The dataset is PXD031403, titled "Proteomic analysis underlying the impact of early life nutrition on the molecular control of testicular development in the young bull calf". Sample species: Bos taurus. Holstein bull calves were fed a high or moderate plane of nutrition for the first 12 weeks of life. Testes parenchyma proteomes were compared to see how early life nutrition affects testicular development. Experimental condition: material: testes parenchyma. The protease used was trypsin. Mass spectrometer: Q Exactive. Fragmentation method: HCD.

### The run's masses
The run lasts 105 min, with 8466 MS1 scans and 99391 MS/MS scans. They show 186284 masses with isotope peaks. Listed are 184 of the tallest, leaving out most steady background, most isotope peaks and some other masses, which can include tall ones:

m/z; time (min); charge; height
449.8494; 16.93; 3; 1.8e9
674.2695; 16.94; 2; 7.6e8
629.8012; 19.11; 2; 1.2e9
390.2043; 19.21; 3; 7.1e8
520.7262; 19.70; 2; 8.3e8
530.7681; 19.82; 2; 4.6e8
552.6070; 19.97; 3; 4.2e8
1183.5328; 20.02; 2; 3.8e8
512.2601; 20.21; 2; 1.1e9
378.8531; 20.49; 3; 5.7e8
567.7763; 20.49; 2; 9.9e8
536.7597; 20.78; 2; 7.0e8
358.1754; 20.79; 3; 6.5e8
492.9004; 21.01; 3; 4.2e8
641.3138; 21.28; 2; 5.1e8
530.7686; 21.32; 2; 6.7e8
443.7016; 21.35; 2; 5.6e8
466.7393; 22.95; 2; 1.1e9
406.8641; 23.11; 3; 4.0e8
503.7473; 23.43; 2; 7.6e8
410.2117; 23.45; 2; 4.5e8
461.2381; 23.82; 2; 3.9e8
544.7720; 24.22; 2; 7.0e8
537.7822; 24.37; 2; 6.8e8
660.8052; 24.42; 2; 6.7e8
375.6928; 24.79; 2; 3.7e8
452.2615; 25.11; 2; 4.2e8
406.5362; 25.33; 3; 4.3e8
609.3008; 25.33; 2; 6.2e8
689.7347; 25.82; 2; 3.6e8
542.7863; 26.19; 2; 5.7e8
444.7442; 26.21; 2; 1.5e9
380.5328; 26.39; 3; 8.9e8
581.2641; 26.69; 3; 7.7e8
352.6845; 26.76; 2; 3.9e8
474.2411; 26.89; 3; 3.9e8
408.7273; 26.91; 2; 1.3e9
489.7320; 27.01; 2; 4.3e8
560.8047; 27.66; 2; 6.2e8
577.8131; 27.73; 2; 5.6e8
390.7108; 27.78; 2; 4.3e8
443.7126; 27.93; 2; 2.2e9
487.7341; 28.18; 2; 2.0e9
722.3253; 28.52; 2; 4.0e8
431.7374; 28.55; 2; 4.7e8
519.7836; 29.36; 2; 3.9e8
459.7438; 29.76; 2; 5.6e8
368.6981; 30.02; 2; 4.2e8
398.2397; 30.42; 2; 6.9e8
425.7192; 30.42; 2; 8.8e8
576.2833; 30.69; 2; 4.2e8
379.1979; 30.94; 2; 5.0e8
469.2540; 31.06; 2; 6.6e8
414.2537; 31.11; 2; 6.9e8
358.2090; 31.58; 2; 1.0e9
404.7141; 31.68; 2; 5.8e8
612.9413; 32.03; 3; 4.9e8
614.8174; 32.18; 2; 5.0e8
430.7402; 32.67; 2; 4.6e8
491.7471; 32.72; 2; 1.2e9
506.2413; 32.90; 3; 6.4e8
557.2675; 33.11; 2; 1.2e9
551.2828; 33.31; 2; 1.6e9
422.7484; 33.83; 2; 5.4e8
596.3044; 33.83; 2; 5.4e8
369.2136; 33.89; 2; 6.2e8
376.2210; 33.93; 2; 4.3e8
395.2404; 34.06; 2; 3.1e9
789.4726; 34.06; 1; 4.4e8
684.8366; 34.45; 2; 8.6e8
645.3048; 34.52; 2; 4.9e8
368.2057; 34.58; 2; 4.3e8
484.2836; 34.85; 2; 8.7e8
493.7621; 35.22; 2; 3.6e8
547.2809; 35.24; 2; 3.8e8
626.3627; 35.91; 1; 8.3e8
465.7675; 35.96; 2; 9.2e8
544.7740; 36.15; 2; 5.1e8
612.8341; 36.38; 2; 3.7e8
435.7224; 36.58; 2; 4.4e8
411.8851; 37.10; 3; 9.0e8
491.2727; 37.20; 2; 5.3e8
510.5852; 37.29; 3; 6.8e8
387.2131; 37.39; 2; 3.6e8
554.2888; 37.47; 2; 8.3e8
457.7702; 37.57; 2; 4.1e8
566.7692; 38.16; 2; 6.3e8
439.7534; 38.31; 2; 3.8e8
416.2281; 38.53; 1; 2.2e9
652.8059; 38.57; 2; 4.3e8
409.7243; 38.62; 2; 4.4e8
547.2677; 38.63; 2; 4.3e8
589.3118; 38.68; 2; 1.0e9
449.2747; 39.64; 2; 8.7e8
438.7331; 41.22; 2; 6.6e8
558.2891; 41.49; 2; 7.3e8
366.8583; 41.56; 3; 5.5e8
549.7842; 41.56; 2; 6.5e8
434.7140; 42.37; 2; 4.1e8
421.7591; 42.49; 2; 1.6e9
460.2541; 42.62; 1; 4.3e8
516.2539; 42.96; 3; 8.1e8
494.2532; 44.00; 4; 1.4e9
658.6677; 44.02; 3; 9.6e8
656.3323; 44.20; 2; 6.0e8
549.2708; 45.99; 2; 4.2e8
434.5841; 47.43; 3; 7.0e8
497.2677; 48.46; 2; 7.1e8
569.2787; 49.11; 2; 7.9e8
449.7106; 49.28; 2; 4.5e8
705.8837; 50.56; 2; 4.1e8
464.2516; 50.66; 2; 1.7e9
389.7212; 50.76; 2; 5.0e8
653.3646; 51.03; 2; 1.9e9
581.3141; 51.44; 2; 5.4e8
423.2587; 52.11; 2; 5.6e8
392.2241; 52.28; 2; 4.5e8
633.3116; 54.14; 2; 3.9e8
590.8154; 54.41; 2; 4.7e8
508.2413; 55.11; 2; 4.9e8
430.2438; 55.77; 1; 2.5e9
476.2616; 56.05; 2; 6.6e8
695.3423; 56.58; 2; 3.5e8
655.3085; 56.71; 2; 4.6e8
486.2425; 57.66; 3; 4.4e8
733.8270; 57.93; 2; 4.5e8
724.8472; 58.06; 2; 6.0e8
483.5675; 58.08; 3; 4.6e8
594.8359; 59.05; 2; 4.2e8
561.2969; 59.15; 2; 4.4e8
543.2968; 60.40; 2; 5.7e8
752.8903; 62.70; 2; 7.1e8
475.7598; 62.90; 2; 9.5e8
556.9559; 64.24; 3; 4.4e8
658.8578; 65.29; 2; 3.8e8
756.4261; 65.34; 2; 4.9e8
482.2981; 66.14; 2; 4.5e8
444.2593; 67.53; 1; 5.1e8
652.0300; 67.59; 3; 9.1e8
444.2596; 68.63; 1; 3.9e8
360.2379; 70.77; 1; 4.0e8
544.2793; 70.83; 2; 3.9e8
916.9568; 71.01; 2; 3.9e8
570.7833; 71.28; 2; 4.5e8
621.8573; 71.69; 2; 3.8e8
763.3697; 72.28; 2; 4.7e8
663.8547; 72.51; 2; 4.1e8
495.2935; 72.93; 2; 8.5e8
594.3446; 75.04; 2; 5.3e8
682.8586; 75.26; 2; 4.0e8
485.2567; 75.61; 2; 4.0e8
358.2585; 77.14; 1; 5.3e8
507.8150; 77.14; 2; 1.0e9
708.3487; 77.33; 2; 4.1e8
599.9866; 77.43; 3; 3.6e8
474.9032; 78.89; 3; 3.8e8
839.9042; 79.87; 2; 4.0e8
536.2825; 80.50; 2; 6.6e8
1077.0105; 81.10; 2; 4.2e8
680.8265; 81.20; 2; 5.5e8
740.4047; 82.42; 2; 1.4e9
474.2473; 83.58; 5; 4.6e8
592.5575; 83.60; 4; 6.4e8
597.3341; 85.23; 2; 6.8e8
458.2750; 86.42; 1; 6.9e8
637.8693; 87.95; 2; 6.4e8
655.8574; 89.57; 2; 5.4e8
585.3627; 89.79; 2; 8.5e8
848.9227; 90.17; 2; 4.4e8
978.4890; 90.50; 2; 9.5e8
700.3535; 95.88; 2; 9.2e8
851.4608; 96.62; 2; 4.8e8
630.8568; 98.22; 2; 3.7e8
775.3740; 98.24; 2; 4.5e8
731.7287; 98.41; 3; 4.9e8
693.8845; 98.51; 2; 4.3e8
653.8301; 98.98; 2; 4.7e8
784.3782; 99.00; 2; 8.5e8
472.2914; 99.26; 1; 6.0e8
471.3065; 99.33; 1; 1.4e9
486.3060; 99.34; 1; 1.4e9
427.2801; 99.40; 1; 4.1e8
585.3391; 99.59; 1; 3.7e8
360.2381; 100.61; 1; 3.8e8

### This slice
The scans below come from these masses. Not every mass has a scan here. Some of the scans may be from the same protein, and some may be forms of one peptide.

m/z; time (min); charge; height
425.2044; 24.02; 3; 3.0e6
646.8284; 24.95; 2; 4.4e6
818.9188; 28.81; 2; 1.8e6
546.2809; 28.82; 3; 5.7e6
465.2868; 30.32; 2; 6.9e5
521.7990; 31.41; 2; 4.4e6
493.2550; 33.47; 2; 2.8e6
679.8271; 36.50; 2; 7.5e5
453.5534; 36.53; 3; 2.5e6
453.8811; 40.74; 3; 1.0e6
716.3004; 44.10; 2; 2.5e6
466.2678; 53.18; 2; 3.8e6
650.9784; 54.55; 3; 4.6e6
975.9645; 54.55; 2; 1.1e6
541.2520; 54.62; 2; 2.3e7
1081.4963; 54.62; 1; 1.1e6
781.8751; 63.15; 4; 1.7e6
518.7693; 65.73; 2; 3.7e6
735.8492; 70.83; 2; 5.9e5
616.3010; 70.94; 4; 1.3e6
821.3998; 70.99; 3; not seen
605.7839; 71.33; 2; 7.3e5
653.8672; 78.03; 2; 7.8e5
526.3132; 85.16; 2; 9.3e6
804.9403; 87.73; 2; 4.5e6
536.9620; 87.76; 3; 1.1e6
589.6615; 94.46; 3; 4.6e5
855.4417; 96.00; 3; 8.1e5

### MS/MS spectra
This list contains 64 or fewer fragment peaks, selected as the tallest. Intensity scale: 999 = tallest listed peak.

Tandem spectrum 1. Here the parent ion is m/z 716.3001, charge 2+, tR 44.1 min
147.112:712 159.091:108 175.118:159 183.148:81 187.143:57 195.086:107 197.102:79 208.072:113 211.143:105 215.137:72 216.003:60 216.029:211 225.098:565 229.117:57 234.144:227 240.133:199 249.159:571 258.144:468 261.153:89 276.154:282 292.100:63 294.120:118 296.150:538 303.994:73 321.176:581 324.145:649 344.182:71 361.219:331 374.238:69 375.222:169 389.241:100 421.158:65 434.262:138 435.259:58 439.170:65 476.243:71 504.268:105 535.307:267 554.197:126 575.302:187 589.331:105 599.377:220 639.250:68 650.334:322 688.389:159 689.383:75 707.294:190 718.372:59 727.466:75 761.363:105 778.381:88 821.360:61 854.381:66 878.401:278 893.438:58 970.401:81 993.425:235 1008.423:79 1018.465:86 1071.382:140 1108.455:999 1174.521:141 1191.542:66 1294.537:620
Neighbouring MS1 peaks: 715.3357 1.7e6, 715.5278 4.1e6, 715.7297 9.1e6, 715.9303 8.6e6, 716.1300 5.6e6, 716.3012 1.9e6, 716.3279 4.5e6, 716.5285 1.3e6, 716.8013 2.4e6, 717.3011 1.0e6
Potential peptides:
  HWDDC(cam)ELN(deam)VSR	almost certain
From: Histidine-rich glycoprotein (BTHRG, Q9BGU1)
Annotated peaks: 159.091 [imm W] | 175.118 [y_1] | 296.150 [a_2] | 324.145 [b_2] | 361.219 [y_3] | 421.158 [b_3-H2O] | 439.170 [b_3] | 476.243 [y_4] | 554.197 [b_4] | 589.331 [y_5] | 639.250 [y_10-NH3++] | 707.294 [precursor-H2O++] | 718.372 [y_6] | 878.401 [y_7] | 993.425 [y_8] | 1071.382 [b_8] | 1108.455 [y_9] | 1294.537 [y_10]

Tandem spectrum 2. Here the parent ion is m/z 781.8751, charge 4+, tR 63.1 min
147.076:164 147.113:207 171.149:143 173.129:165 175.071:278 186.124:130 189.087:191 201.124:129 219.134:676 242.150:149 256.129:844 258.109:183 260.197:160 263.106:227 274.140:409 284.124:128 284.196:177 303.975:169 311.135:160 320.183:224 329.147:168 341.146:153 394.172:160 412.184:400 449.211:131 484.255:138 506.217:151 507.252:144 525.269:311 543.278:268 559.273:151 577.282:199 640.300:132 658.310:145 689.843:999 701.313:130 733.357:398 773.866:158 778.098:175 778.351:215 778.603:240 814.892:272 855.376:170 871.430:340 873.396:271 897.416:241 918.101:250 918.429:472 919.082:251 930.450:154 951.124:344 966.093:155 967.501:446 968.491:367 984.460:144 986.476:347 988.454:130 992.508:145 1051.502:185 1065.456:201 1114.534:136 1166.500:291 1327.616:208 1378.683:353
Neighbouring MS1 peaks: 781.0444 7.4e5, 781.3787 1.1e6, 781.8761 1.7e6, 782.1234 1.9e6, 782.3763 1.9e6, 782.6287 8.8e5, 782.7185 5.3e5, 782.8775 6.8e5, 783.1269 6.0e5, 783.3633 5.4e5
Potential peptides:
  SSVVDDM(ox)VHSNPVLYSPGEQPDHC(cam)VVIK	highly likely
From: Inositol-3-phosphate synthase 1 (ISYNA1, Q2NL29)
Annotated peaks: 147.076 [a_2] | 147.113 [y_1] | 175.071 [b_2] | 256.129 [b_3-H2O] | 260.197 [y_2] | 274.140 [b_3] | 284.124 [int PGE] | 341.146 [int QPD] | 412.184 [int PGEQ] | 484.255 [y_8++] | 689.843 [y_12++] | 733.357 [y_13++] | 814.892 [y_14++] | 871.430 [y_15++] | 918.101 [y_24+++] | 918.429 [y_24+++ M+1] | 951.124 [y_25+++] | 967.501 [y_8] | 1378.683 [y_12]
Another precursor seems to contribute: EAQTLDSQIQETSI (2+), giving 219.134 [y_2] | 320.183 [y_3] | 329.147 [b_3] | 543.278 [b_5] | 577.282 [y_5] | 873.396 [b_8] | 986.476 [b_9] | 1114.534 [b_10]

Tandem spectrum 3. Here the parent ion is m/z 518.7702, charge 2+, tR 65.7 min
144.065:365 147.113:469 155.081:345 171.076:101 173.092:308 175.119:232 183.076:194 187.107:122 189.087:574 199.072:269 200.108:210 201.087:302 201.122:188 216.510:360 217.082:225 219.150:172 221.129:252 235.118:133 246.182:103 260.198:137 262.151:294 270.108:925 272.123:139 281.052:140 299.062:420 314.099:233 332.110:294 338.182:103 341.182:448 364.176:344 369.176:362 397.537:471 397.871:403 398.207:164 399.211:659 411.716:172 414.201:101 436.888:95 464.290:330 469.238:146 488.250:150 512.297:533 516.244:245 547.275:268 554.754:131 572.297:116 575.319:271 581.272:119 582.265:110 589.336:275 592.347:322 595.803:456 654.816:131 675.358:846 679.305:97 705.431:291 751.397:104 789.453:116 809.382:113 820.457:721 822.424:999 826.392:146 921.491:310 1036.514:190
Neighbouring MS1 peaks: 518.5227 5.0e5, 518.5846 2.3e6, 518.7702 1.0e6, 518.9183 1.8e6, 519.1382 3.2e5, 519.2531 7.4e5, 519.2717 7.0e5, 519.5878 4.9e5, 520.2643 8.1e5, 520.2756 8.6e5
Potential peptides:
  DTDIQGFLK	almost certain
From: Nuclear pore complex protein Nup93 (NUP93, A5PJZ5)
Annotated peaks: 147.113 [y_1] | 189.087 [a_2] | 199.072 [b_2-H2O] | 217.082 [b_2] | 260.198 [y_2] | 314.099 [b_3-H2O] | 332.110 [b_3] | 414.201 [int DIQG] | 464.290 [y_4] | 575.319 [y_5-NH3] | 592.347 [y_5] | 705.431 [y_6] | 820.457 [y_7]

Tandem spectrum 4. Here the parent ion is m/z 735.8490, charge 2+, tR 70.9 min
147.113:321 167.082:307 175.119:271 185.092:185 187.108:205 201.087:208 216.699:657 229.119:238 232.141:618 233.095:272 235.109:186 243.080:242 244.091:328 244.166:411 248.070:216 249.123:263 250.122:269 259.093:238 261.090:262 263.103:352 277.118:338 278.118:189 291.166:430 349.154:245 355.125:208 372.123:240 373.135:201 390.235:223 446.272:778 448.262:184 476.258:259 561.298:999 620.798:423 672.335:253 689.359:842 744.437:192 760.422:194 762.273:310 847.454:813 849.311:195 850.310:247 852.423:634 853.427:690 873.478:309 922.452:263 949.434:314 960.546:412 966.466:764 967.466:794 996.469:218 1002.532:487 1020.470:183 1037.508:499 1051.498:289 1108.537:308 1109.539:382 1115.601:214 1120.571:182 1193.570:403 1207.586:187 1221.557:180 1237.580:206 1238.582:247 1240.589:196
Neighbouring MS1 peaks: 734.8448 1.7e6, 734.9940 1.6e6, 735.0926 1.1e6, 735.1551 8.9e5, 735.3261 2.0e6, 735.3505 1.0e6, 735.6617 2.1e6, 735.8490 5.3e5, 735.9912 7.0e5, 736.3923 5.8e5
Potential peptides:
  FDSC(cam)LSDLAAVSGK with an M+1 precursor	highly likely
From: Conserved oligomeric Golgi complex subunit 4 (COG4, Q3MHG0)
Annotated peaks: 147.113 [y_1] | 187.108 [y_2-NH3] | 235.109 [a_2] | 263.103 [b_2] | 291.166 [y_3] | 390.235 [y_4] | 760.422 [y_8] | 847.454 [y_9] | 960.546 [y_10] | 1120.571 [y_11]

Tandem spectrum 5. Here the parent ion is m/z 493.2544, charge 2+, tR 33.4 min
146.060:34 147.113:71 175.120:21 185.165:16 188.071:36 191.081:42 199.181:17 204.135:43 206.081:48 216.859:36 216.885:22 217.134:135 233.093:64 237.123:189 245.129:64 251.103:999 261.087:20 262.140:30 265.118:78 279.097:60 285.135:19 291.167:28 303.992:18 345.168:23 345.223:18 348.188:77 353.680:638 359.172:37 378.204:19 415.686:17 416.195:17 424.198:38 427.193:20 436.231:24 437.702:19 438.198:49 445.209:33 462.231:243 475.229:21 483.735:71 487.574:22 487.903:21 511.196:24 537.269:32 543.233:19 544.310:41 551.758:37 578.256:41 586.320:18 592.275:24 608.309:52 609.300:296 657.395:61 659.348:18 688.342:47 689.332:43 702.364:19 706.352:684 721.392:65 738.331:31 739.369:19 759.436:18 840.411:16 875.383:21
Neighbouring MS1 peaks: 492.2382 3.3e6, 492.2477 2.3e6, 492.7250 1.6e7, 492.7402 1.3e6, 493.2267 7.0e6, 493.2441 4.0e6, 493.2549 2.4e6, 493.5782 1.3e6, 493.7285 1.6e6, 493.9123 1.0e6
Potential peptides:
  TYLAVGSM(ox)K	highly likely
From: Integrin subunit alpha 4 (ITGA4, F1MEF6)
Annotated peaks: 147.113 [y_1] | 237.123 [a_2] | 265.118 [b_2] | 378.204 [b_3] | 438.198 [y_4] | 537.269 [y_5] | 544.310 [y_6-CH4SO] | 608.309 [y_6] | 657.395 [y_7-CH4SO] | 721.392 [y_7]

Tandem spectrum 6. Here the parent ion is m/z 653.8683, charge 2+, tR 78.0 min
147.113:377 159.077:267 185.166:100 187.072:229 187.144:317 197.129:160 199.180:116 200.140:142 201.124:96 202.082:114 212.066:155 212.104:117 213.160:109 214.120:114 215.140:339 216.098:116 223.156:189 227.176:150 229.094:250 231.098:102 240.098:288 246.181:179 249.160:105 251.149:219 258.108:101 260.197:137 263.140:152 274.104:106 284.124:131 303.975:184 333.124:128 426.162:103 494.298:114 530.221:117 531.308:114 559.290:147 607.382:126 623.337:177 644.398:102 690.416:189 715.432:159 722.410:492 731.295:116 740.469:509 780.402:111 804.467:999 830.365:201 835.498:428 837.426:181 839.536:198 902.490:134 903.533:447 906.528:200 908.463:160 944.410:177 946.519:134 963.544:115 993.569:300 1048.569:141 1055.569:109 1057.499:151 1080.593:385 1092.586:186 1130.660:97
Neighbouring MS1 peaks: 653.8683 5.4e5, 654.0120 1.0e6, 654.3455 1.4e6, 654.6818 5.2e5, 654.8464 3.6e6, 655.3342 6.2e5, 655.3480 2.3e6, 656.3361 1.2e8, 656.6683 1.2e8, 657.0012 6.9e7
Potential peptides:
  LTEQLDAYILK	almost certain
From: Kelch-like protein 22 (KLHL22, A0AAA9RXH3)
Annotated peaks: 147.113 [y_1] | 187.144 [a_2] | 197.129 [b_2-H2O] | 215.140 [b_2] | 260.197 [y_2] | 607.382 [y_5] | 722.410 [y_6] | 835.498 [y_7] | 946.519 [y_8-NH3] | 963.544 [y_8] | 1092.586 [y_9]
Another precursor seems to contribute: NNSSAIVEIFSK (2+), giving 229.094 [b_2] | 494.298 [y_4] | 623.337 [y_5] | 906.528 [y_8] | 993.569 [y_9] | 1080.593 [y_10]

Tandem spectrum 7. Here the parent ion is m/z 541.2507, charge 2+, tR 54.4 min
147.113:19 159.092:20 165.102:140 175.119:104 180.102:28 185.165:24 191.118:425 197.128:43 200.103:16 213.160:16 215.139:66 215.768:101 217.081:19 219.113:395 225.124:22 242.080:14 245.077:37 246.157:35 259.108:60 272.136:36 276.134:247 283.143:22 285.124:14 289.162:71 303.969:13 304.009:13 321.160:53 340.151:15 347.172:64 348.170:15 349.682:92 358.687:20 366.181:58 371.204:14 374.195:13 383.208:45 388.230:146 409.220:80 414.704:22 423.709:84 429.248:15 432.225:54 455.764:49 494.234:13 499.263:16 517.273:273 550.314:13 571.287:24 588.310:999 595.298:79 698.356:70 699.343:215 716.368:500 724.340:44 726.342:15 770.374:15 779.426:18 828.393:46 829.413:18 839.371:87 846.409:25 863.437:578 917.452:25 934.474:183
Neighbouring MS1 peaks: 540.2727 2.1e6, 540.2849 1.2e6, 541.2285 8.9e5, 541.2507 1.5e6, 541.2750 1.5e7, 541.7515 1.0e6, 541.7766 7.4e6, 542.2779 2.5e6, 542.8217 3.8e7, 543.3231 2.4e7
Potential peptides:
  ELDEWYAR	highly likely
From: Clathrin light chain A (CLTA, P04973)
Annotated peaks: 159.092 [imm W] | 175.119 [y_1] | 215.139 [a_2] | 225.124 [b_2-H2O] | 246.157 [y_2] | 340.151 [b_3-H2O] | 409.220 [y_3] | 595.298 [y_4] | 724.340 [y_5] | 839.371 [y_6]
Another precursor seems to contribute: FAFQAEVNR (2+), giving 219.113 [b_2] | 289.162 [y_2] | 366.181 [b_3] | 388.230 [y_3] | 517.273 [y_4] | 588.310 [y_5] | 716.368 [y_6] | 863.437 [y_7] | 934.474 [y_8]

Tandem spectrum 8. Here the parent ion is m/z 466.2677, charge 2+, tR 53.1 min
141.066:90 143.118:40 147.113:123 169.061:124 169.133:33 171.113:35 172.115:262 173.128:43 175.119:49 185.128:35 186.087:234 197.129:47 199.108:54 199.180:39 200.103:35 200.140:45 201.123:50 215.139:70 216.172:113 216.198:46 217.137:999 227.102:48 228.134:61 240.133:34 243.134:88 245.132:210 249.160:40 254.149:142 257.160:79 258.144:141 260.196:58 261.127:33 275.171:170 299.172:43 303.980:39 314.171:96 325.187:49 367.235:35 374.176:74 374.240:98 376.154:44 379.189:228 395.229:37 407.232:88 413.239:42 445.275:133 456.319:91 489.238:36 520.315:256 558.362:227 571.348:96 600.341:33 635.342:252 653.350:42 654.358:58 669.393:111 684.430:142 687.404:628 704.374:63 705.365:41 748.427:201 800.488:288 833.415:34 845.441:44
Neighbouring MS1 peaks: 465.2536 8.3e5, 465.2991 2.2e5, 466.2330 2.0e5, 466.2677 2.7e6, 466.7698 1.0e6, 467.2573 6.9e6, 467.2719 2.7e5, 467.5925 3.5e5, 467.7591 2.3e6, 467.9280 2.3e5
Potential peptides:
  MLELAVQK	almost certain
From: 26S proteasome non-ATPase regulatory subunit 7 (PSMD7, Q3ZBD0)
Annotated peaks: 143.118 [int AV-CO] | 147.113 [y_1] | 171.113 [int AV] | 185.128 [int LA] | 200.140 [int VQ-CO] | 215.139 [int LE-CO] | 217.137 [a_2] | 228.134 [int VQ] | 243.134 [int LE] | 245.132 [b_2] | 257.160 [y_2-H2O] | 258.144 [y_2-NH3] | 275.171 [y_2] | 314.171 [int ELA] | 374.176 [b_3] | 374.240 [y_3] | 413.239 [int ELAV] | 445.275 [y_4] | 558.362 [y_5] | 669.393 [y_6-H2O] | 687.404 [y_6] | 800.488 [y_7]
Another precursor seems to contribute: ANLDIM(ox)IK (2+), giving 186.087 [b_2] | 260.196 [y_2] | 299.172 [b_3] | 407.232 [y_3] | 520.315 [y_4] | 635.342 [y_5] | 748.427 [y_6]

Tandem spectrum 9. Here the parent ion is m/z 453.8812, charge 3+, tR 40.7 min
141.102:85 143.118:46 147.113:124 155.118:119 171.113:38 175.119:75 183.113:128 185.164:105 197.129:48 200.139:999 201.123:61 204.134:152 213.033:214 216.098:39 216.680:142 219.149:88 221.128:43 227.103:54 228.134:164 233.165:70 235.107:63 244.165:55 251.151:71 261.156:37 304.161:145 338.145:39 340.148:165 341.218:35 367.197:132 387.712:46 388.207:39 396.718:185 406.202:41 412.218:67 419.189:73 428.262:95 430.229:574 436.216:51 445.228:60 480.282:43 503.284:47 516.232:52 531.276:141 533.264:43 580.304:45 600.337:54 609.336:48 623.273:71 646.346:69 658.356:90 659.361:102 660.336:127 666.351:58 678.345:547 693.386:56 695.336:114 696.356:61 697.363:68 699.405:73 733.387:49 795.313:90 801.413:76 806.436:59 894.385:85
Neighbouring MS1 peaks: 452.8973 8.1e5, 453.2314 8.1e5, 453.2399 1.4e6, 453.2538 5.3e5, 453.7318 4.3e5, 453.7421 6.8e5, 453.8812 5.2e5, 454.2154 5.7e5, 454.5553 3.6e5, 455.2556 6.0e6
Potential peptides:
  TNLHVGN(deam)GFDER	highly likely
From: Succinate-semialdehyde dehydrogenase (ALDH5A1, A0AAA9TXM1)
Annotated peaks: 175.119 [y_1] | 216.098 [b_2] | 304.161 [y_2] | 419.189 [y_3] | 516.232 [y_9++] | 623.273 [y_5] | 795.313 [y_7] | 894.385 [y_8]

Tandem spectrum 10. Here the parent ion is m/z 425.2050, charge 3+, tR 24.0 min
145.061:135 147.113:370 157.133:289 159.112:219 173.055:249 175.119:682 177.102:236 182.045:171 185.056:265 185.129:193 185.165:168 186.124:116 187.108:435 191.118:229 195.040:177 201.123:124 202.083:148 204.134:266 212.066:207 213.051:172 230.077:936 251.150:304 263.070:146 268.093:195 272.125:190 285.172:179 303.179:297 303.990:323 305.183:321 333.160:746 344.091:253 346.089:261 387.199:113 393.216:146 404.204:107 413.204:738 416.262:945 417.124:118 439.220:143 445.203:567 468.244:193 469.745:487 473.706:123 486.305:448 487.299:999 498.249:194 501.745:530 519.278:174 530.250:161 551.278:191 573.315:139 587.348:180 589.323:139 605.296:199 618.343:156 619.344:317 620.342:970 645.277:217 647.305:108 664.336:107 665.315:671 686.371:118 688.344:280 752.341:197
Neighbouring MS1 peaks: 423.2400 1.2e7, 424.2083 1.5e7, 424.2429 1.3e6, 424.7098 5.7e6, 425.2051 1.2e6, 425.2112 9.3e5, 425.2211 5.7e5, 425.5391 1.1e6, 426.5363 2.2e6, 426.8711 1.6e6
Potential peptides:
  GDVLHM(ox)HYTGK	almost certain
From: Peptidyl-prolyl cis-trans isomerase FKBP2 (FKBP2, Q32PA9)
Annotated peaks: 145.061 [a_2] | 147.113 [y_1] | 173.055 [b_2] | 186.124 [y_2-H2O] | 187.108 [y_2-NH3] | 204.134 [y_2] | 272.125 [b_3] | 305.183 [y_3] | 413.204 [y_7-CH4SO++] | 445.203 [y_7++] | 468.244 [y_4] | 469.745 [y_8-CH4SO++] | 501.745 [y_8++] | 519.278 [y_9-CH4SO++] | 551.278 [y_9++] | 605.296 [y_5] | 688.344 [y_6-CH4SO] | 752.341 [y_6]

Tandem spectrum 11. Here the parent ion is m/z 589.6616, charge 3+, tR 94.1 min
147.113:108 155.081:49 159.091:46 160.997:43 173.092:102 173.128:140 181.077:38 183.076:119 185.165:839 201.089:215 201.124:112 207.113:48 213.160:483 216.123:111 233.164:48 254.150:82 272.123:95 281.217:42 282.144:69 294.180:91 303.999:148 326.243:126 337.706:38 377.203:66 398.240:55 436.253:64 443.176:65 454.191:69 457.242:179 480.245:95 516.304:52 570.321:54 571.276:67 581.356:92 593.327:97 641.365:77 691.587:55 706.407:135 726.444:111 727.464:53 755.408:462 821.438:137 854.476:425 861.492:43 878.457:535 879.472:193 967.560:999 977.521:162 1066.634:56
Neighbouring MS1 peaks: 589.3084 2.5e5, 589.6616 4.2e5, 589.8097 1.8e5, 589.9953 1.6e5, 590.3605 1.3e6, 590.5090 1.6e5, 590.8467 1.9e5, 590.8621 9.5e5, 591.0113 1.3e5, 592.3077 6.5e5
Potential peptides:
  SIEEFPPLQPILQQK	highly likely
From: Integrin subunit alpha 4 (ITGA4, F1MEF6)
Annotated peaks: 147.113 [y_1] | 173.128 [a_2] | 201.124 [b_2] | 516.304 [y_4] | 581.356 [y_10++] | 726.444 [y_6]
Another precursor seems to contribute: EAVGDLLDAFK (2+), giving 201.089 [b_2] | 294.180 [y_2] | 480.245 [y_4] | 593.327 [y_5] | 821.438 [y_7] | 878.457 [y_8]

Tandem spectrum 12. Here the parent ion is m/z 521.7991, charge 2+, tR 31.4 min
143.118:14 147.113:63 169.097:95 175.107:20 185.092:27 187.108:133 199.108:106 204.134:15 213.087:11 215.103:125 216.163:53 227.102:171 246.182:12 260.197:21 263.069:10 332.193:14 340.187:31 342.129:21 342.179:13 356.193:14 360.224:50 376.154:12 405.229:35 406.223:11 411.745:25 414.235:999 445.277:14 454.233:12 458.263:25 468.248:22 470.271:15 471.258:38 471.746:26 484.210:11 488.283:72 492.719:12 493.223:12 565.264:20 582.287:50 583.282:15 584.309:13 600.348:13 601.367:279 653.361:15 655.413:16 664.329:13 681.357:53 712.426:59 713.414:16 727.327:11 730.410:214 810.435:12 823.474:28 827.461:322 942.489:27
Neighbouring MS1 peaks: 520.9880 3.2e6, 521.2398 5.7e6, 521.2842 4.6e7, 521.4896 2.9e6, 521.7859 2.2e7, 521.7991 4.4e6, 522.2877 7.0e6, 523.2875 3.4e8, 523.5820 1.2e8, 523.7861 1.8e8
Potential peptides:
  TTQGPLINAK	highly likely
From: Succinate-semialdehyde dehydrogenase (ALDH5A1, A0AAA9TXM1)
Annotated peaks: 147.113 [y_1] | 175.107 [a_2] | 185.092 [b_2-H2O] | 332.193 [y_3] | 445.277 [y_4] | 655.413 [y_6] | 823.474 [y_8-NH3]

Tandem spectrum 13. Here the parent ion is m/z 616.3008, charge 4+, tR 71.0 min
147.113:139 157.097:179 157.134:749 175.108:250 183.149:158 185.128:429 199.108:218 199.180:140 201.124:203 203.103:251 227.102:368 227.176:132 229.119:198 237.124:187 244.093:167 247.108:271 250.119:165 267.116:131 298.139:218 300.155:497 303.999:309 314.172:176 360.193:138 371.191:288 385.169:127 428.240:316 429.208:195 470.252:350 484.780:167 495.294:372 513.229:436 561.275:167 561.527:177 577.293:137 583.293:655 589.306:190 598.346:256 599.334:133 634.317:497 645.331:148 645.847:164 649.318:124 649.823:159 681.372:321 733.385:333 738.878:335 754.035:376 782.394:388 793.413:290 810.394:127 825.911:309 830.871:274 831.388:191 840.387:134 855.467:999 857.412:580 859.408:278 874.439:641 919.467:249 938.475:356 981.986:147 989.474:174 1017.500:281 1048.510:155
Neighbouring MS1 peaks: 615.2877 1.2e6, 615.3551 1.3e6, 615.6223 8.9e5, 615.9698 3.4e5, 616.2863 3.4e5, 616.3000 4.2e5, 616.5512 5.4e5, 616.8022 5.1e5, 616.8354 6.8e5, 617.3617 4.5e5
Potential peptides:
  TTPEASGAPSSDAISRLEEEMRK	almost certain
From: Coronin-1A (CORO1A, Q92176)
Annotated peaks: 147.113 [y_1] | 175.108 [a_2] | 203.103 [b_2] | 298.139 [int PEA] | 300.155 [b_3] | 513.229 [int PEASGA] | 583.293 [y_15+++] | 589.306 [y_9++] | 645.847 [y_10++] | 681.372 [y_11++] | 738.878 [y_12++] | 754.035 [y_21+++] | 782.394 [y_13++] | 825.911 [y_14++] | 874.439 [y_15++] | 938.475 [y_17++] | 981.986 [y_18++] | 1017.500 [y_19++]

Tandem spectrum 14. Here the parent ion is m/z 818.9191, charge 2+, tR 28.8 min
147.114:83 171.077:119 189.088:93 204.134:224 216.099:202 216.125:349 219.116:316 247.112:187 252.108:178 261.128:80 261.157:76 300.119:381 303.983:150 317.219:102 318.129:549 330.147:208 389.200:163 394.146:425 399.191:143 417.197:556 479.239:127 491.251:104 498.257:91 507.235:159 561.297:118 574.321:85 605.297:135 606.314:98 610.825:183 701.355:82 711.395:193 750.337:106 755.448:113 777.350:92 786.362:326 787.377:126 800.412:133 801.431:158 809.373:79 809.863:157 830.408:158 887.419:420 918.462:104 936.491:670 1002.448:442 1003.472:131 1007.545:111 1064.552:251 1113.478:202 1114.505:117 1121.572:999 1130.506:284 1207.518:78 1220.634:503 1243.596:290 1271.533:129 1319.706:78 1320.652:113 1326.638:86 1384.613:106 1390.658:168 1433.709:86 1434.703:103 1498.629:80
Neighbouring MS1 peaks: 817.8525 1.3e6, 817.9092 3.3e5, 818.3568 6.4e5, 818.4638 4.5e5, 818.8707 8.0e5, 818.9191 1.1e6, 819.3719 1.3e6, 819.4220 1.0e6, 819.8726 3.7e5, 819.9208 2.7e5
Potential peptides:
  STEVVGGAPQHEQIGK	almost certain
From: Integrin subunit alpha 4 (ITGA4, F1MEF6)
Annotated peaks: 147.114 [y_1] | 171.077 [b_2-H2O] | 189.088 [b_2] | 204.134 [y_2] | 300.119 [b_3-H2O] | 317.219 [y_3] | 318.129 [b_3] | 399.191 [b_4-H2O] | 417.197 [b_4] | 498.257 [b_5-H2O] | 561.297 [y_11++] | 574.321 [y_5] | 610.825 [y_12++] | 701.355 [b_8] | 936.491 [y_8] | 1007.545 [y_9] | 1064.552 [y_10] | 1121.572 [y_11] | 1220.634 [y_12] | 1319.706 [y_13] | 1433.709 [b_14] | 1434.703 [b_14 M+1]

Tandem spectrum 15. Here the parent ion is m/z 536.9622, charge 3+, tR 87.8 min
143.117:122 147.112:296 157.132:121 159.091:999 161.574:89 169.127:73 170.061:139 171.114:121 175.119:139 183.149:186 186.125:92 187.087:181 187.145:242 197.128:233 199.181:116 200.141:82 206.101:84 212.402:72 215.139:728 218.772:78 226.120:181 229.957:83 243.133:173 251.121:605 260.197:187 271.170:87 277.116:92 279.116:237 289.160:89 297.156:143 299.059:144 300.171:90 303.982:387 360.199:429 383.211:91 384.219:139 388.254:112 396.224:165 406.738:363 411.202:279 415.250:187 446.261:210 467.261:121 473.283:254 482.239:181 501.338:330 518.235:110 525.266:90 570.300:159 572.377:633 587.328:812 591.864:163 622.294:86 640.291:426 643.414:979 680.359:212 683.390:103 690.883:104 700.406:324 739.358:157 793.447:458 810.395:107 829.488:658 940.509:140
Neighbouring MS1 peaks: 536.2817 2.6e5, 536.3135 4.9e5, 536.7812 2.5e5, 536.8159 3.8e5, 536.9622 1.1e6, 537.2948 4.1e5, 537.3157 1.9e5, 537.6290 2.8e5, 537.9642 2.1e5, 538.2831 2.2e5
Potential peptides:
  VAPQAVEDVLNIANR	almost certain
From: NAD kinase 2, mitochondrial (NADK2, A0A3Q1LR42)
Annotated peaks: 143.117 [a_2] | 171.114 [b_2] | 175.119 [y_1] | 289.160 [y_2] | 360.199 [y_3] | 396.224 [b_4] | 467.261 [b_5] | 473.283 [y_4] | 570.300 [y_5-NH3] | 587.328 [y_5] | 683.390 [y_6-NH3] | 700.406 [y_6] | 810.395 [b_8]
Another precursor seems to contribute: ELWAALQLK (2+), giving 147.112 [y_1] | 243.133 [b_2] | 260.197 [y_2] | 388.254 [y_3] | 501.338 [y_4] | 572.377 [y_5] | 643.414 [y_6] | 829.488 [y_7]

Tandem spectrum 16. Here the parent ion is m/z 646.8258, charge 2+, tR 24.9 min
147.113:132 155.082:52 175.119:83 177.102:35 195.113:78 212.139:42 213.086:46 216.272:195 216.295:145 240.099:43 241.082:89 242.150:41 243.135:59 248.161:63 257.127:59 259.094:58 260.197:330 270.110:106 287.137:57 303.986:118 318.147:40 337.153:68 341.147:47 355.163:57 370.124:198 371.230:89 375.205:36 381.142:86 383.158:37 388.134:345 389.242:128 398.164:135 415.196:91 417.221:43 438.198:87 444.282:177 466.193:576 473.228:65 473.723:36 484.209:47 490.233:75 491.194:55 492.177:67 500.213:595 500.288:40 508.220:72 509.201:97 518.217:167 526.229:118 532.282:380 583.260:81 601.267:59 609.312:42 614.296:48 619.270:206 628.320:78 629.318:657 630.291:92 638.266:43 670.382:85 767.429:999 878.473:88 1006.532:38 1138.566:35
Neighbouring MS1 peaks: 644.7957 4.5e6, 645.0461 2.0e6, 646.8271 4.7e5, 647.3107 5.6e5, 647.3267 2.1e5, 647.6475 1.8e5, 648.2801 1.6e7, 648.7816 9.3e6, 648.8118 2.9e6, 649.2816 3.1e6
Potential peptides:
  GPDQQPPEPVTK	almost certain
From: Cell growth-regulating nucleolar protein (LYAR, A0AAA9RX06)
Annotated peaks: 147.113 [y_1] | 155.082 [b_2] | 248.161 [y_2] | 270.110 [b_3] | 341.147 [int PDQ] | 381.142 [b_4-NH3] | 398.164 [b_4] | 444.282 [y_4] | 508.220 [b_5-H2O] | 509.201 [b_5-NH3] | 526.229 [b_5] | 609.312 [y_11-H2O++] | 670.382 [y_6] | 767.429 [y_7] | 878.473 [y_8-NH3] | 1006.532 [y_9-NH3] | 1138.566 [y_10]

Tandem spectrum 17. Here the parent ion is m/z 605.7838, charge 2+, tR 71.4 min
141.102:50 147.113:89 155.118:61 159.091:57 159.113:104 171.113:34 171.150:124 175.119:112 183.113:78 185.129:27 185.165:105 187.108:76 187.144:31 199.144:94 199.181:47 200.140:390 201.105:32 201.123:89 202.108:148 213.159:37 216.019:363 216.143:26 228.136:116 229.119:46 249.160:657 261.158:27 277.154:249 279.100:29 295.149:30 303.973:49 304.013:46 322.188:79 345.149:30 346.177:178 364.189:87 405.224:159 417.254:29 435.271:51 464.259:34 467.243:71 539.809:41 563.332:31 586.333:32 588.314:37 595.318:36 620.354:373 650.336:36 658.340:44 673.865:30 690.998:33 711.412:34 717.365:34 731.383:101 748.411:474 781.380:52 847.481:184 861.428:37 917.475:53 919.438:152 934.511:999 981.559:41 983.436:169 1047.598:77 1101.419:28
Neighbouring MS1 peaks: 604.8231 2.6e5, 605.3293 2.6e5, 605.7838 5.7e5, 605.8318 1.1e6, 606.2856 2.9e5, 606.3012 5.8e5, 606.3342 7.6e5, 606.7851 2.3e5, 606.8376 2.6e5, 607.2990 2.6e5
Potential peptides:
  NISDMWAM(ox)VK	highly likely
From: Nuclear pore complex protein Nup93 (NUP93, A5PJZ5)
Annotated peaks: 147.113 [y_1] | 159.091 [imm W] | 200.140 [a_2] | 228.136 [b_2] | 464.259 [y_4] | 650.336 [y_5] | 781.380 [y_6] | 919.438 [y_8-CH4SO] | 983.436 [y_8]
Another precursor seems to contribute: YLSVQGQLFR (2+), giving 175.119 [y_1] | 277.154 [b_2] | 322.188 [y_2] | 364.189 [b_3] | 435.271 [y_3] | 563.332 [y_4] | 620.354 [y_5] | 748.411 [y_6] | 847.481 [y_7] | 934.511 [y_8] | 1047.598 [y_9]

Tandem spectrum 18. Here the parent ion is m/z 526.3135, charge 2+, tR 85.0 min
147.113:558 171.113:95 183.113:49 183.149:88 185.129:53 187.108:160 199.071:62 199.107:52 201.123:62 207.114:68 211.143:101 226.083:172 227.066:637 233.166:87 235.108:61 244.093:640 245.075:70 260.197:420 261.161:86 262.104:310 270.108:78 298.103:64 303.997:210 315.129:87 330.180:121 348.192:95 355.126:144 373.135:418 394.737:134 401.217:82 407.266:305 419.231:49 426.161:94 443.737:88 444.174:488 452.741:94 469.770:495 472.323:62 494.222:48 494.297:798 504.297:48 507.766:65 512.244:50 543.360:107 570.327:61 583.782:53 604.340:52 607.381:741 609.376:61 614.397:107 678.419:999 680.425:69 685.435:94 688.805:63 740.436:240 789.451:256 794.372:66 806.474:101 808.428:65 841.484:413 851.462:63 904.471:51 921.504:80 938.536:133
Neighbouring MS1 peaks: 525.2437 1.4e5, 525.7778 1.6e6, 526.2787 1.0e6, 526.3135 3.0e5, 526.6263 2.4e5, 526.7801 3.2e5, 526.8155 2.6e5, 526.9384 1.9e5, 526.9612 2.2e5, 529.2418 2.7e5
Potential peptides:
  LPTGLYFIK	almost certain
From: Integrin subunit alpha 4 (ITGA4, F1MEF6)
Annotated peaks: 147.113 [y_1] | 183.149 [a_2] | 211.143 [b_2] | 260.197 [y_2] | 407.266 [y_3] | 469.770 [y_8++] | 570.327 [y_4] | 740.436 [y_6] | 841.484 [y_7] | 921.504 [y_8-NH3] | 938.536 [y_8]
Another precursor seems to contribute: LDQPDPGAVAAAAILR (3+), giving 472.323 [y_4] | 543.360 [y_5] | 614.397 [y_6] | 685.435 [y_7] | 794.372 [b_8]

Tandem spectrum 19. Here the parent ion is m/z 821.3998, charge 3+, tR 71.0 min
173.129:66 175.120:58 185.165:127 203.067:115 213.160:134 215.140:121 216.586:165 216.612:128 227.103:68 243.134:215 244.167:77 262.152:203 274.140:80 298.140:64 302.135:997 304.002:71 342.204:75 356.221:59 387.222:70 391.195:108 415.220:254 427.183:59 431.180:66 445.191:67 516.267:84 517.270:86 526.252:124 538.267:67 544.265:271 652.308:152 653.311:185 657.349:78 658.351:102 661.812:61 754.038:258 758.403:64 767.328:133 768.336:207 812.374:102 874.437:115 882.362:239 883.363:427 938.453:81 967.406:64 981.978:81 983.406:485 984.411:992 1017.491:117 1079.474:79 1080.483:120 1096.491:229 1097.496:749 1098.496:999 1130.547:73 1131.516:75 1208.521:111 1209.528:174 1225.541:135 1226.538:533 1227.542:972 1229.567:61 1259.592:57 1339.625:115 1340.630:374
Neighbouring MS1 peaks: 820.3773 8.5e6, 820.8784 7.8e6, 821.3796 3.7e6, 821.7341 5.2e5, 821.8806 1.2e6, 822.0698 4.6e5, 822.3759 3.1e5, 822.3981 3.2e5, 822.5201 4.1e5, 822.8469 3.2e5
The same neutral mass as scan 13, at another charge and at about the same time. Recurring here: scan 13's y_15++, y_17++, y_18++ and y_19++.
Potential peptides:
  TTPEASGAPSSDAISRLEEEMRK	highly likely
From: Coronin-1A (CORO1A, Q92176)
Annotated peaks: 812.374 [b_9] | 874.437 [y_15++] | 938.453 [y_17++] | 981.978 [y_18++] | 1017.491 [y_19++] | 1080.483 [b_21++] | 1130.547 [y_21++]

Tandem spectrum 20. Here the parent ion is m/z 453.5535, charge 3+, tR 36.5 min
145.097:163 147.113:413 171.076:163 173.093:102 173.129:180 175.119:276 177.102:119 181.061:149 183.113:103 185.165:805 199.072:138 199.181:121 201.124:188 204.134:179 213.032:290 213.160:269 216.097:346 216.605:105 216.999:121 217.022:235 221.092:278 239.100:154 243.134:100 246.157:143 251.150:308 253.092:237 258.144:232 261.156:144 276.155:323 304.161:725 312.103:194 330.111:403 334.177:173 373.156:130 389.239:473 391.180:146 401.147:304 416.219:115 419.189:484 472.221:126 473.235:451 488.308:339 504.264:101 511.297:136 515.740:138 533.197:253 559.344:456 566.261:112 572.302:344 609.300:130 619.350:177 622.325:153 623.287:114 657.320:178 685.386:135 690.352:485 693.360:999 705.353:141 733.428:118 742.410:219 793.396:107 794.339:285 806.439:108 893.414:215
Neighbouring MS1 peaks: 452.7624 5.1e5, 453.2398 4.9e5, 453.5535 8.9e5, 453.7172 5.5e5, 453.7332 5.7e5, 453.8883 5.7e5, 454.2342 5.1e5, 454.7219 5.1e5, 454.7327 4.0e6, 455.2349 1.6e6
Compared with scan 9, this peptide measures about 0.98 Da lighter. Recurring here: that scan's b_2, y_1, y_2, y_3 and y_5. Shifted by that mass, divided by the ion's charge: scan 9's y_7 to 794.339, y_8 to 893.414, y_9++ to 515.740.
Potential peptides:
  TNLHVGNGFDER	almost certain
From: Succinate-semialdehyde dehydrogenase (ALDH5A1, A0AAA9TXM1)
Annotated peaks: 175.119 [y_1] | 199.072 [b_2-NH3] | 216.097 [b_2] | 304.161 [y_2] | 419.189 [y_3] | 515.740 [y_9++] | 566.261 [y_4] | 622.325 [b_6] | 623.287 [y_5] | 793.396 [b_8] | 794.339 [y_7] | 893.414 [y_8]

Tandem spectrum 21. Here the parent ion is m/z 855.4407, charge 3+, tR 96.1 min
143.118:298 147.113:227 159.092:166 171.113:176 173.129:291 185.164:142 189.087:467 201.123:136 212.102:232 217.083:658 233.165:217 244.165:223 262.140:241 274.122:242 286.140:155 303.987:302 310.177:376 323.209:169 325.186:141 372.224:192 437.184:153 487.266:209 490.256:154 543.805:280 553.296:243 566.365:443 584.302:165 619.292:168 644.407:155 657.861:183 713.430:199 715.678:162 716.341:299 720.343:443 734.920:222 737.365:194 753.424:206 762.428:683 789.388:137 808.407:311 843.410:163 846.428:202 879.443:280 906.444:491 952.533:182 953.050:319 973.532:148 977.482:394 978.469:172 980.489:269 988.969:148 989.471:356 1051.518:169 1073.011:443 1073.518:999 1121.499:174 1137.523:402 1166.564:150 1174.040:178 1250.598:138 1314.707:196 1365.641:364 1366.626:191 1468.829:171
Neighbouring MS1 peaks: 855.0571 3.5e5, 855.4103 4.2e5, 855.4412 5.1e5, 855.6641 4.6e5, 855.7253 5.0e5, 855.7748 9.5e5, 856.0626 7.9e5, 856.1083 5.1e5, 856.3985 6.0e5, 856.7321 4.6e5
Potential peptides:
  IVNGHLQPNLLDLC(cam)ASVTELDDK	almost certain
From: Nuclear pore complex protein Nup93 (NUP93, A5PJZ5)
Annotated peaks: 147.113 [y_1] | 185.164 [a_2] | 189.087 [y_3++] | 262.140 [y_2] | 310.177 [b_3-NH3] | 325.186 [int PNL] | 487.266 [b_9++] | 490.256 [y_4] | 543.805 [b_10++] | 553.296 [int PNLLD] | 619.292 [y_5] | 657.861 [b_12++] | 720.343 [y_6] | 762.428 [b_7] | 906.444 [y_8] | 973.532 [b_9] | 977.482 [y_9] | 1137.523 [y_10] | 1250.598 [y_11] | 1314.707 [b_12] | 1365.641 [y_12]
Another precursor seems to contribute: LC(cam)YVALDFEQEM(ox)ATAASSSSLEK (3+), giving 274.122 [b_2] | 437.184 [b_3] | 737.365 [y_7] | 808.407 [y_8] | 879.443 [y_9] | 980.489 [y_10]

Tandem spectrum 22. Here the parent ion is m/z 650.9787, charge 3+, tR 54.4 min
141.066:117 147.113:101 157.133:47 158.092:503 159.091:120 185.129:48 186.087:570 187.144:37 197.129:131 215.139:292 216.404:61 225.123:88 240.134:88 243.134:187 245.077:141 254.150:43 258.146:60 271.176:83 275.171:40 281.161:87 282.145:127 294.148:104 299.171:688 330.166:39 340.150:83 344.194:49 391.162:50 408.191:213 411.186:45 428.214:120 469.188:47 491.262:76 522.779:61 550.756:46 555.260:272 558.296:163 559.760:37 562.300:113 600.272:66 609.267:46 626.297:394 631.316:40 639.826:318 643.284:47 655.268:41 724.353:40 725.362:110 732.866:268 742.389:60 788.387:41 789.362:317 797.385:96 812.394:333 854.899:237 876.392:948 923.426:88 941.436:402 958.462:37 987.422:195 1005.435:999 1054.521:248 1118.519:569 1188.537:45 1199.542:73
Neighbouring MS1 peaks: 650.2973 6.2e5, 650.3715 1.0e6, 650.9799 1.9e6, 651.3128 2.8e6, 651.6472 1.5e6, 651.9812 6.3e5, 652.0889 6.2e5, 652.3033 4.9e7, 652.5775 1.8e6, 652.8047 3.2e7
Potential peptides:
  ELDEWYARQDEQLQK	almost certain
From: Clathrin light chain A (CLTA, P04973)
Annotated peaks: 147.113 [y_1] | 159.091 [imm W] | 215.139 [a_2] | 225.123 [b_2-H2O] | 243.134 [b_2] | 258.146 [y_2-NH3] | 275.171 [y_2] | 330.166 [a_3] | 340.150 [b_3-H2O] | 469.188 [b_4-H2O] | 522.779 [y_8++] | 558.296 [y_9++] | 631.316 [y_10-NH3++] | 639.826 [y_10++] | 655.268 [b_5-H2O] | 724.353 [y_11-NH3++] | 732.866 [y_11++] | 788.387 [y_12-H2O++] | 797.385 [y_12++] | 854.899 [y_13++]

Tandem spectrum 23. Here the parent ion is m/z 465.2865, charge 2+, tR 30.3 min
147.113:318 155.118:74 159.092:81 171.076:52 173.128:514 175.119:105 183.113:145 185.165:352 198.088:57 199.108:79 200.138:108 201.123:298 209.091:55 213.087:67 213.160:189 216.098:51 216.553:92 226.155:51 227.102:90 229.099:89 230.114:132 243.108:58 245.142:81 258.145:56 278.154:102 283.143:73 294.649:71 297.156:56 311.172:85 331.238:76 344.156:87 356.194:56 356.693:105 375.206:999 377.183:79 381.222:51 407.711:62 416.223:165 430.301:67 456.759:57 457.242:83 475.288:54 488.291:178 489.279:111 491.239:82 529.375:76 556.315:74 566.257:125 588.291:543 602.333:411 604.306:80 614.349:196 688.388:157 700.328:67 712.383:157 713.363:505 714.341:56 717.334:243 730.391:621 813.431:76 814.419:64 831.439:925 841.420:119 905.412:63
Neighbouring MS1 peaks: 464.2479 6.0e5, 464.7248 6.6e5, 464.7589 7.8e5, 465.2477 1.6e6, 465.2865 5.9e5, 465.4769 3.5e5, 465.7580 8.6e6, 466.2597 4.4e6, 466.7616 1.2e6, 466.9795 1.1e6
Potential peptides:
  LTGEVVALK	about even
From: Cyclin-dependent kinase 2 (CDK2, Q5E9Y0), if the peptide is right
Annotated peaks: 147.113 [y_1] | 331.238 [y_3] | 430.301 [y_4] | 529.375 [y_5]

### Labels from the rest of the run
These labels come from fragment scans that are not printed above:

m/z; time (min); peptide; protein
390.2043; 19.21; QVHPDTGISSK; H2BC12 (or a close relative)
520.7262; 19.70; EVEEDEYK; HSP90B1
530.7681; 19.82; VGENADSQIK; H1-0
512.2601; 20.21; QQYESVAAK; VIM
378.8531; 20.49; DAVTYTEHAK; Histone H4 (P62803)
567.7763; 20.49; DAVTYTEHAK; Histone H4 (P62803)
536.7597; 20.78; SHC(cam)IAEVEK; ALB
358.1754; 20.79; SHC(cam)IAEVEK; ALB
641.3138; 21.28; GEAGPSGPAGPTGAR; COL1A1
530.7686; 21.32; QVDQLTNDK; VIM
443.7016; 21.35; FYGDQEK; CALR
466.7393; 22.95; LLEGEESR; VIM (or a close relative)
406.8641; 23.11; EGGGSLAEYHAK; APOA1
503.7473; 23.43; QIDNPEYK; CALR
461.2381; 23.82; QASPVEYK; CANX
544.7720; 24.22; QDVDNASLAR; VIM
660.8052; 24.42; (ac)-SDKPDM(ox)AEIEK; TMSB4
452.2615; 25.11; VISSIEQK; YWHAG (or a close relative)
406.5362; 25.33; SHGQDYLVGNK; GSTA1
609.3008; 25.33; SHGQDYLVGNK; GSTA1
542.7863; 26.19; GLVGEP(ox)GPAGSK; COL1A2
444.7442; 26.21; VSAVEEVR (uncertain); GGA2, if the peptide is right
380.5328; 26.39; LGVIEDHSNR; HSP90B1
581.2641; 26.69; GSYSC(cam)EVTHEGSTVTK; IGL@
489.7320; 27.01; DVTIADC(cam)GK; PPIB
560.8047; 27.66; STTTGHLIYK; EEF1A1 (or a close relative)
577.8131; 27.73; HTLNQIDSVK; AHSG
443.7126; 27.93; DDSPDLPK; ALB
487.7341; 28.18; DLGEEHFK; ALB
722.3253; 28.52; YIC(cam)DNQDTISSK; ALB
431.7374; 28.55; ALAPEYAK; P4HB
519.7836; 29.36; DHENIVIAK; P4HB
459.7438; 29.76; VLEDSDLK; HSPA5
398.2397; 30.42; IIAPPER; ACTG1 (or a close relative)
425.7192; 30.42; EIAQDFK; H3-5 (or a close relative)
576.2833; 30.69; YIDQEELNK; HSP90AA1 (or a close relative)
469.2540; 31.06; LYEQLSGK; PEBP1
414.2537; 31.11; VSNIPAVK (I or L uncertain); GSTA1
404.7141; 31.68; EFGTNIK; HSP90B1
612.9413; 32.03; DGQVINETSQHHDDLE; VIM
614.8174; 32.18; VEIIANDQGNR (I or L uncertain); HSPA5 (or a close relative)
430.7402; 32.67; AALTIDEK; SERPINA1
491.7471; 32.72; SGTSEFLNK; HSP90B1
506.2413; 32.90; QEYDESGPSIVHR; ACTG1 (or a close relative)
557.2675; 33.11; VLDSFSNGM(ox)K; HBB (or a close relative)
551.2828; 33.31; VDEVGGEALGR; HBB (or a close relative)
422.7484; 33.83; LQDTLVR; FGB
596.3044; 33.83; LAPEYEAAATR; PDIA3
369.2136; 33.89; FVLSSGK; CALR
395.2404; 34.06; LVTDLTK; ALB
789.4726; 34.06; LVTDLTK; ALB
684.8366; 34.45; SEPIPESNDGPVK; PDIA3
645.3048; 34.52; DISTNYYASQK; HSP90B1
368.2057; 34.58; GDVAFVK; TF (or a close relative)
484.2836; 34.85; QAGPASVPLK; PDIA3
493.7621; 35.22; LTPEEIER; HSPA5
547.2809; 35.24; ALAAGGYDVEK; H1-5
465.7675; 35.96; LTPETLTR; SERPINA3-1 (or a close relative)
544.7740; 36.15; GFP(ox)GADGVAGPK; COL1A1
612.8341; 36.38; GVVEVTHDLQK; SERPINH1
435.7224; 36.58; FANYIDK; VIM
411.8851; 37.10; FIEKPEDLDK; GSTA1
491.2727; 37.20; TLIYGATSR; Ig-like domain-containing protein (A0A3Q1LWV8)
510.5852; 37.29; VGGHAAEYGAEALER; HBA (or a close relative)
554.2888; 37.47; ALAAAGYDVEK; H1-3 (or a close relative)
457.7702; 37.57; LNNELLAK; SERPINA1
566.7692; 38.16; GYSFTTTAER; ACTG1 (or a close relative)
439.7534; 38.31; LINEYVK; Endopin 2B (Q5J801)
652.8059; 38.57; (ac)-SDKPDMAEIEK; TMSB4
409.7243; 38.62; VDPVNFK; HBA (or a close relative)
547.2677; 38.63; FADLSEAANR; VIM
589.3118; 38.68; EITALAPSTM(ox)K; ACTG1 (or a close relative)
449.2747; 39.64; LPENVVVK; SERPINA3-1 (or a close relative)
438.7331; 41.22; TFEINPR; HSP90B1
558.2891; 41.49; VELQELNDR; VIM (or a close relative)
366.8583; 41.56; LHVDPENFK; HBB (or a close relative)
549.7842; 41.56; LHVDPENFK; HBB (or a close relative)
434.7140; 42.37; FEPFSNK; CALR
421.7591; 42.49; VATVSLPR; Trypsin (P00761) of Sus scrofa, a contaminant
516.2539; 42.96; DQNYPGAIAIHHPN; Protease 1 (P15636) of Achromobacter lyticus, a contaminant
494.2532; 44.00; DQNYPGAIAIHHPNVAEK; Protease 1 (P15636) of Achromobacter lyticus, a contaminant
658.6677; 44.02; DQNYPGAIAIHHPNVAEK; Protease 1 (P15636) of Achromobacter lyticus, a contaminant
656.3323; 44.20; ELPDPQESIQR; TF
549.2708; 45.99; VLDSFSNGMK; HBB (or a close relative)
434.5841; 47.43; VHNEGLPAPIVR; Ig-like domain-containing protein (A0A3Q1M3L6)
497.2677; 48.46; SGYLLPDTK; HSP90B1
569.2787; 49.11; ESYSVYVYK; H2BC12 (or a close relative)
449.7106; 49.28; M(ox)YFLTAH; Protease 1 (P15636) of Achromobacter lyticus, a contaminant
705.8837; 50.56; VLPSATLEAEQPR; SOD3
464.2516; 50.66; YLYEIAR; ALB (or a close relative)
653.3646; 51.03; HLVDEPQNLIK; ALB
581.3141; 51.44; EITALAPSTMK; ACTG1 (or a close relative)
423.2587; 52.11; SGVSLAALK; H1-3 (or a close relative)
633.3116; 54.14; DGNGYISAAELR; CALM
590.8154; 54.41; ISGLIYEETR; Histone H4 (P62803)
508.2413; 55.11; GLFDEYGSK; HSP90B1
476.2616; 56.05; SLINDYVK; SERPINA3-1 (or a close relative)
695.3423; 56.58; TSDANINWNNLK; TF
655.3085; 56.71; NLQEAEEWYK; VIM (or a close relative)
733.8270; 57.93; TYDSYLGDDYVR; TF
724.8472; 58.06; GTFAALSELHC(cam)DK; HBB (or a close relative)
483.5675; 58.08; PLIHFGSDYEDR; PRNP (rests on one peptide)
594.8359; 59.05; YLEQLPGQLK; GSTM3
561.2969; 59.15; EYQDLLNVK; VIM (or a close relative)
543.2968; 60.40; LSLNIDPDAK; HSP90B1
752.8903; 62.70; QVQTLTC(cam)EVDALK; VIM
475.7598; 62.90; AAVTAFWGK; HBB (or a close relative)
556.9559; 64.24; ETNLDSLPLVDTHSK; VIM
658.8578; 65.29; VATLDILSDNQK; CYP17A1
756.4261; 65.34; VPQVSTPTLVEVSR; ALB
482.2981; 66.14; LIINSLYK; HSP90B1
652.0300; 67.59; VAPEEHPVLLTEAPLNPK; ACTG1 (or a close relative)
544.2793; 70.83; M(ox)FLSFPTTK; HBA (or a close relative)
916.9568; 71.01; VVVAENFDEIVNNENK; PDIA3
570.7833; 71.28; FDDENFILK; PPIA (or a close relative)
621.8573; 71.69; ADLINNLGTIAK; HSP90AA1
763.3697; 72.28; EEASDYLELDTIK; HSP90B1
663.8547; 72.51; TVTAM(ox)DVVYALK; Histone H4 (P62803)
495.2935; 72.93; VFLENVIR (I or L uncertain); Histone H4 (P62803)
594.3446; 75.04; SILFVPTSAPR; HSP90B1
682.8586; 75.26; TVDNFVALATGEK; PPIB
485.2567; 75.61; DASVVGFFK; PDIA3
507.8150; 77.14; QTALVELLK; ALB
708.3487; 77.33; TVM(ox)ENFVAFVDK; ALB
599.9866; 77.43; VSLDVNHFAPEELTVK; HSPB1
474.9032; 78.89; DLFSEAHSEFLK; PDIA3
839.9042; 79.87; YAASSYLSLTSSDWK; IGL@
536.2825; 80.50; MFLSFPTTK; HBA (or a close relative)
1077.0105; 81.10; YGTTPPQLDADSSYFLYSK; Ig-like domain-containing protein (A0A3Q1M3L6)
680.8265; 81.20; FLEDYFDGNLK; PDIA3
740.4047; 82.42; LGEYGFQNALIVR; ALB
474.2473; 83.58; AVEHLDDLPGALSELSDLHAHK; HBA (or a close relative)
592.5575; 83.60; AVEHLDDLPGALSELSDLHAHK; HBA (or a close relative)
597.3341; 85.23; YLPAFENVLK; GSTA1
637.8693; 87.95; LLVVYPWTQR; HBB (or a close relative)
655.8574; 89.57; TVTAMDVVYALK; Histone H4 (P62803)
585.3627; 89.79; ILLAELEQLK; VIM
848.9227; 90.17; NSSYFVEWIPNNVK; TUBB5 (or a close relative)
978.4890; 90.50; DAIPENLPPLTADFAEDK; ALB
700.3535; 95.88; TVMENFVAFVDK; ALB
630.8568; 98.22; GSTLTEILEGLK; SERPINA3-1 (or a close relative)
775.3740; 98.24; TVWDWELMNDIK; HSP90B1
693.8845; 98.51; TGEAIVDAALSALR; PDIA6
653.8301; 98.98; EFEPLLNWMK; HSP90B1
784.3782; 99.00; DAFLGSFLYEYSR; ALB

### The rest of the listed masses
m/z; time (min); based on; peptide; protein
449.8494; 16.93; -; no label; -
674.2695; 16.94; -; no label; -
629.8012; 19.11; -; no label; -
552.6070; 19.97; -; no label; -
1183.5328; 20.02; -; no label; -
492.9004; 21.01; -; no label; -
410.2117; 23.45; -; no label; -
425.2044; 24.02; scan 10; GDVLHM(ox)HYTGK; FKBP2
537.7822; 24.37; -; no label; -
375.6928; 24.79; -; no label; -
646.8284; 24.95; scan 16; GPDQQPPEPVTK; LYAR
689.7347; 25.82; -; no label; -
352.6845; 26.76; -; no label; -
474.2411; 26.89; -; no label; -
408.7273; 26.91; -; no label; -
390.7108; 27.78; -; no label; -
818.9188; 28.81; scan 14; STEVVGGAPQHEQIGK; ITGA4
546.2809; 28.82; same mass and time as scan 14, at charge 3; STEVVGGAPQHEQIGK; ITGA4
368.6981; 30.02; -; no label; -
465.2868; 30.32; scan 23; LTGEVVALK (uncertain); CDK2, if the peptide is right
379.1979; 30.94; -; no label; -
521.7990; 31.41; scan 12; TTQGPLINAK; ALDH5A1
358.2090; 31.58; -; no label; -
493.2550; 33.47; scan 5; TYLAVGSM(ox)K; ITGA4
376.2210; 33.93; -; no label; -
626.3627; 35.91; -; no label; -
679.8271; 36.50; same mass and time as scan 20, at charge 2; TNLHVGNGFDER; ALDH5A1
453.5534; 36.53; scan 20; TNLHVGNGFDER; ALDH5A1
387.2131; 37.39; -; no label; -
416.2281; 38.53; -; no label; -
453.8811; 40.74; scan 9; TNLHVGN(deam)GFDER; ALDH5A1
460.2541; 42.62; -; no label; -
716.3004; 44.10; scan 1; HWDDC(cam)ELN(deam)VSR; BTHRG
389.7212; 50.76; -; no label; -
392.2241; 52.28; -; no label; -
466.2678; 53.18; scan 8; MLELAVQK; PSMD7
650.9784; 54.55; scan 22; ELDEWYARQDEQLQK; CLTA
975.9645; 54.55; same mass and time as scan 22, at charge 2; ELDEWYARQDEQLQK; CLTA
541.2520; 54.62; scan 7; ELDEWYAR; CLTA
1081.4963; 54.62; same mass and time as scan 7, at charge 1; ELDEWYAR; CLTA
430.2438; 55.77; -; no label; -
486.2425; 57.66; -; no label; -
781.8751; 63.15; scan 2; SSVVDDM(ox)VHSNPVLYSPGEQPDHC(cam)VVIK; ISYNA1
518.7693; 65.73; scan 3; DTDIQGFLK; NUP93
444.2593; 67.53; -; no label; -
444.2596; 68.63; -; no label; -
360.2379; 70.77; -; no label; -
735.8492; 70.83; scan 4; FDSC(cam)LSDLAAVSGK with an M+1 precursor; COG4
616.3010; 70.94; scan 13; TTPEASGAPSSDAISRLEEEMRK; CORO1A
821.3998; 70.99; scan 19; TTPEASGAPSSDAISRLEEEMRK; CORO1A
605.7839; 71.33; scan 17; NISDMWAM(ox)VK; NUP93
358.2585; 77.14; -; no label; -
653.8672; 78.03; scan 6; LTEQLDAYILK; KLHL22
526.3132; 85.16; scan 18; LPTGLYFIK; ITGA4
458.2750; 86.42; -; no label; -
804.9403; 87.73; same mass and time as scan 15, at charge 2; VAPQAVEDVLNIANR; NADK2
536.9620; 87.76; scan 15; VAPQAVEDVLNIANR; NADK2
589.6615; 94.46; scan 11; SIEEFPPLQPILQQK; ITGA4
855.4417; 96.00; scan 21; IVNGHLQPNLLDLC(cam)ASVTELDDK; NUP93
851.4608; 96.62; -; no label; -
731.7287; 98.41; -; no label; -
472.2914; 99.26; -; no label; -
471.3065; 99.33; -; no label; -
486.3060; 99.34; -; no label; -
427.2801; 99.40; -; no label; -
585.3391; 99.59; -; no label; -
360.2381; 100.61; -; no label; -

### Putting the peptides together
- Scans 3, 17 and 21: 3 peptides of Nuclear pore complex protein Nup93 (NUP93, A5PJZ5). These scans cover residues 95-103 and 196-228 of its 819 residues.
- Scans 5, 11, 14 and 18: 4 peptides of Integrin subunit alpha 4 (ITGA4, F1MEF6). These scans cover residues 265-280, 592-606, 647-655 and 679-687 of its 1033 residues.
- Scans 7 and 22: 2 peptides of Clathrin light chain A (CLTA, P04973). These scans cover residues 137-151 of its 243 residues.
- Scans 9, 12 and 20: 2 peptides of Succinate-semialdehyde dehydrogenase (ALDH5A1, A0AAA9TXM1). These scans cover residues 357-378 of its 526 residues.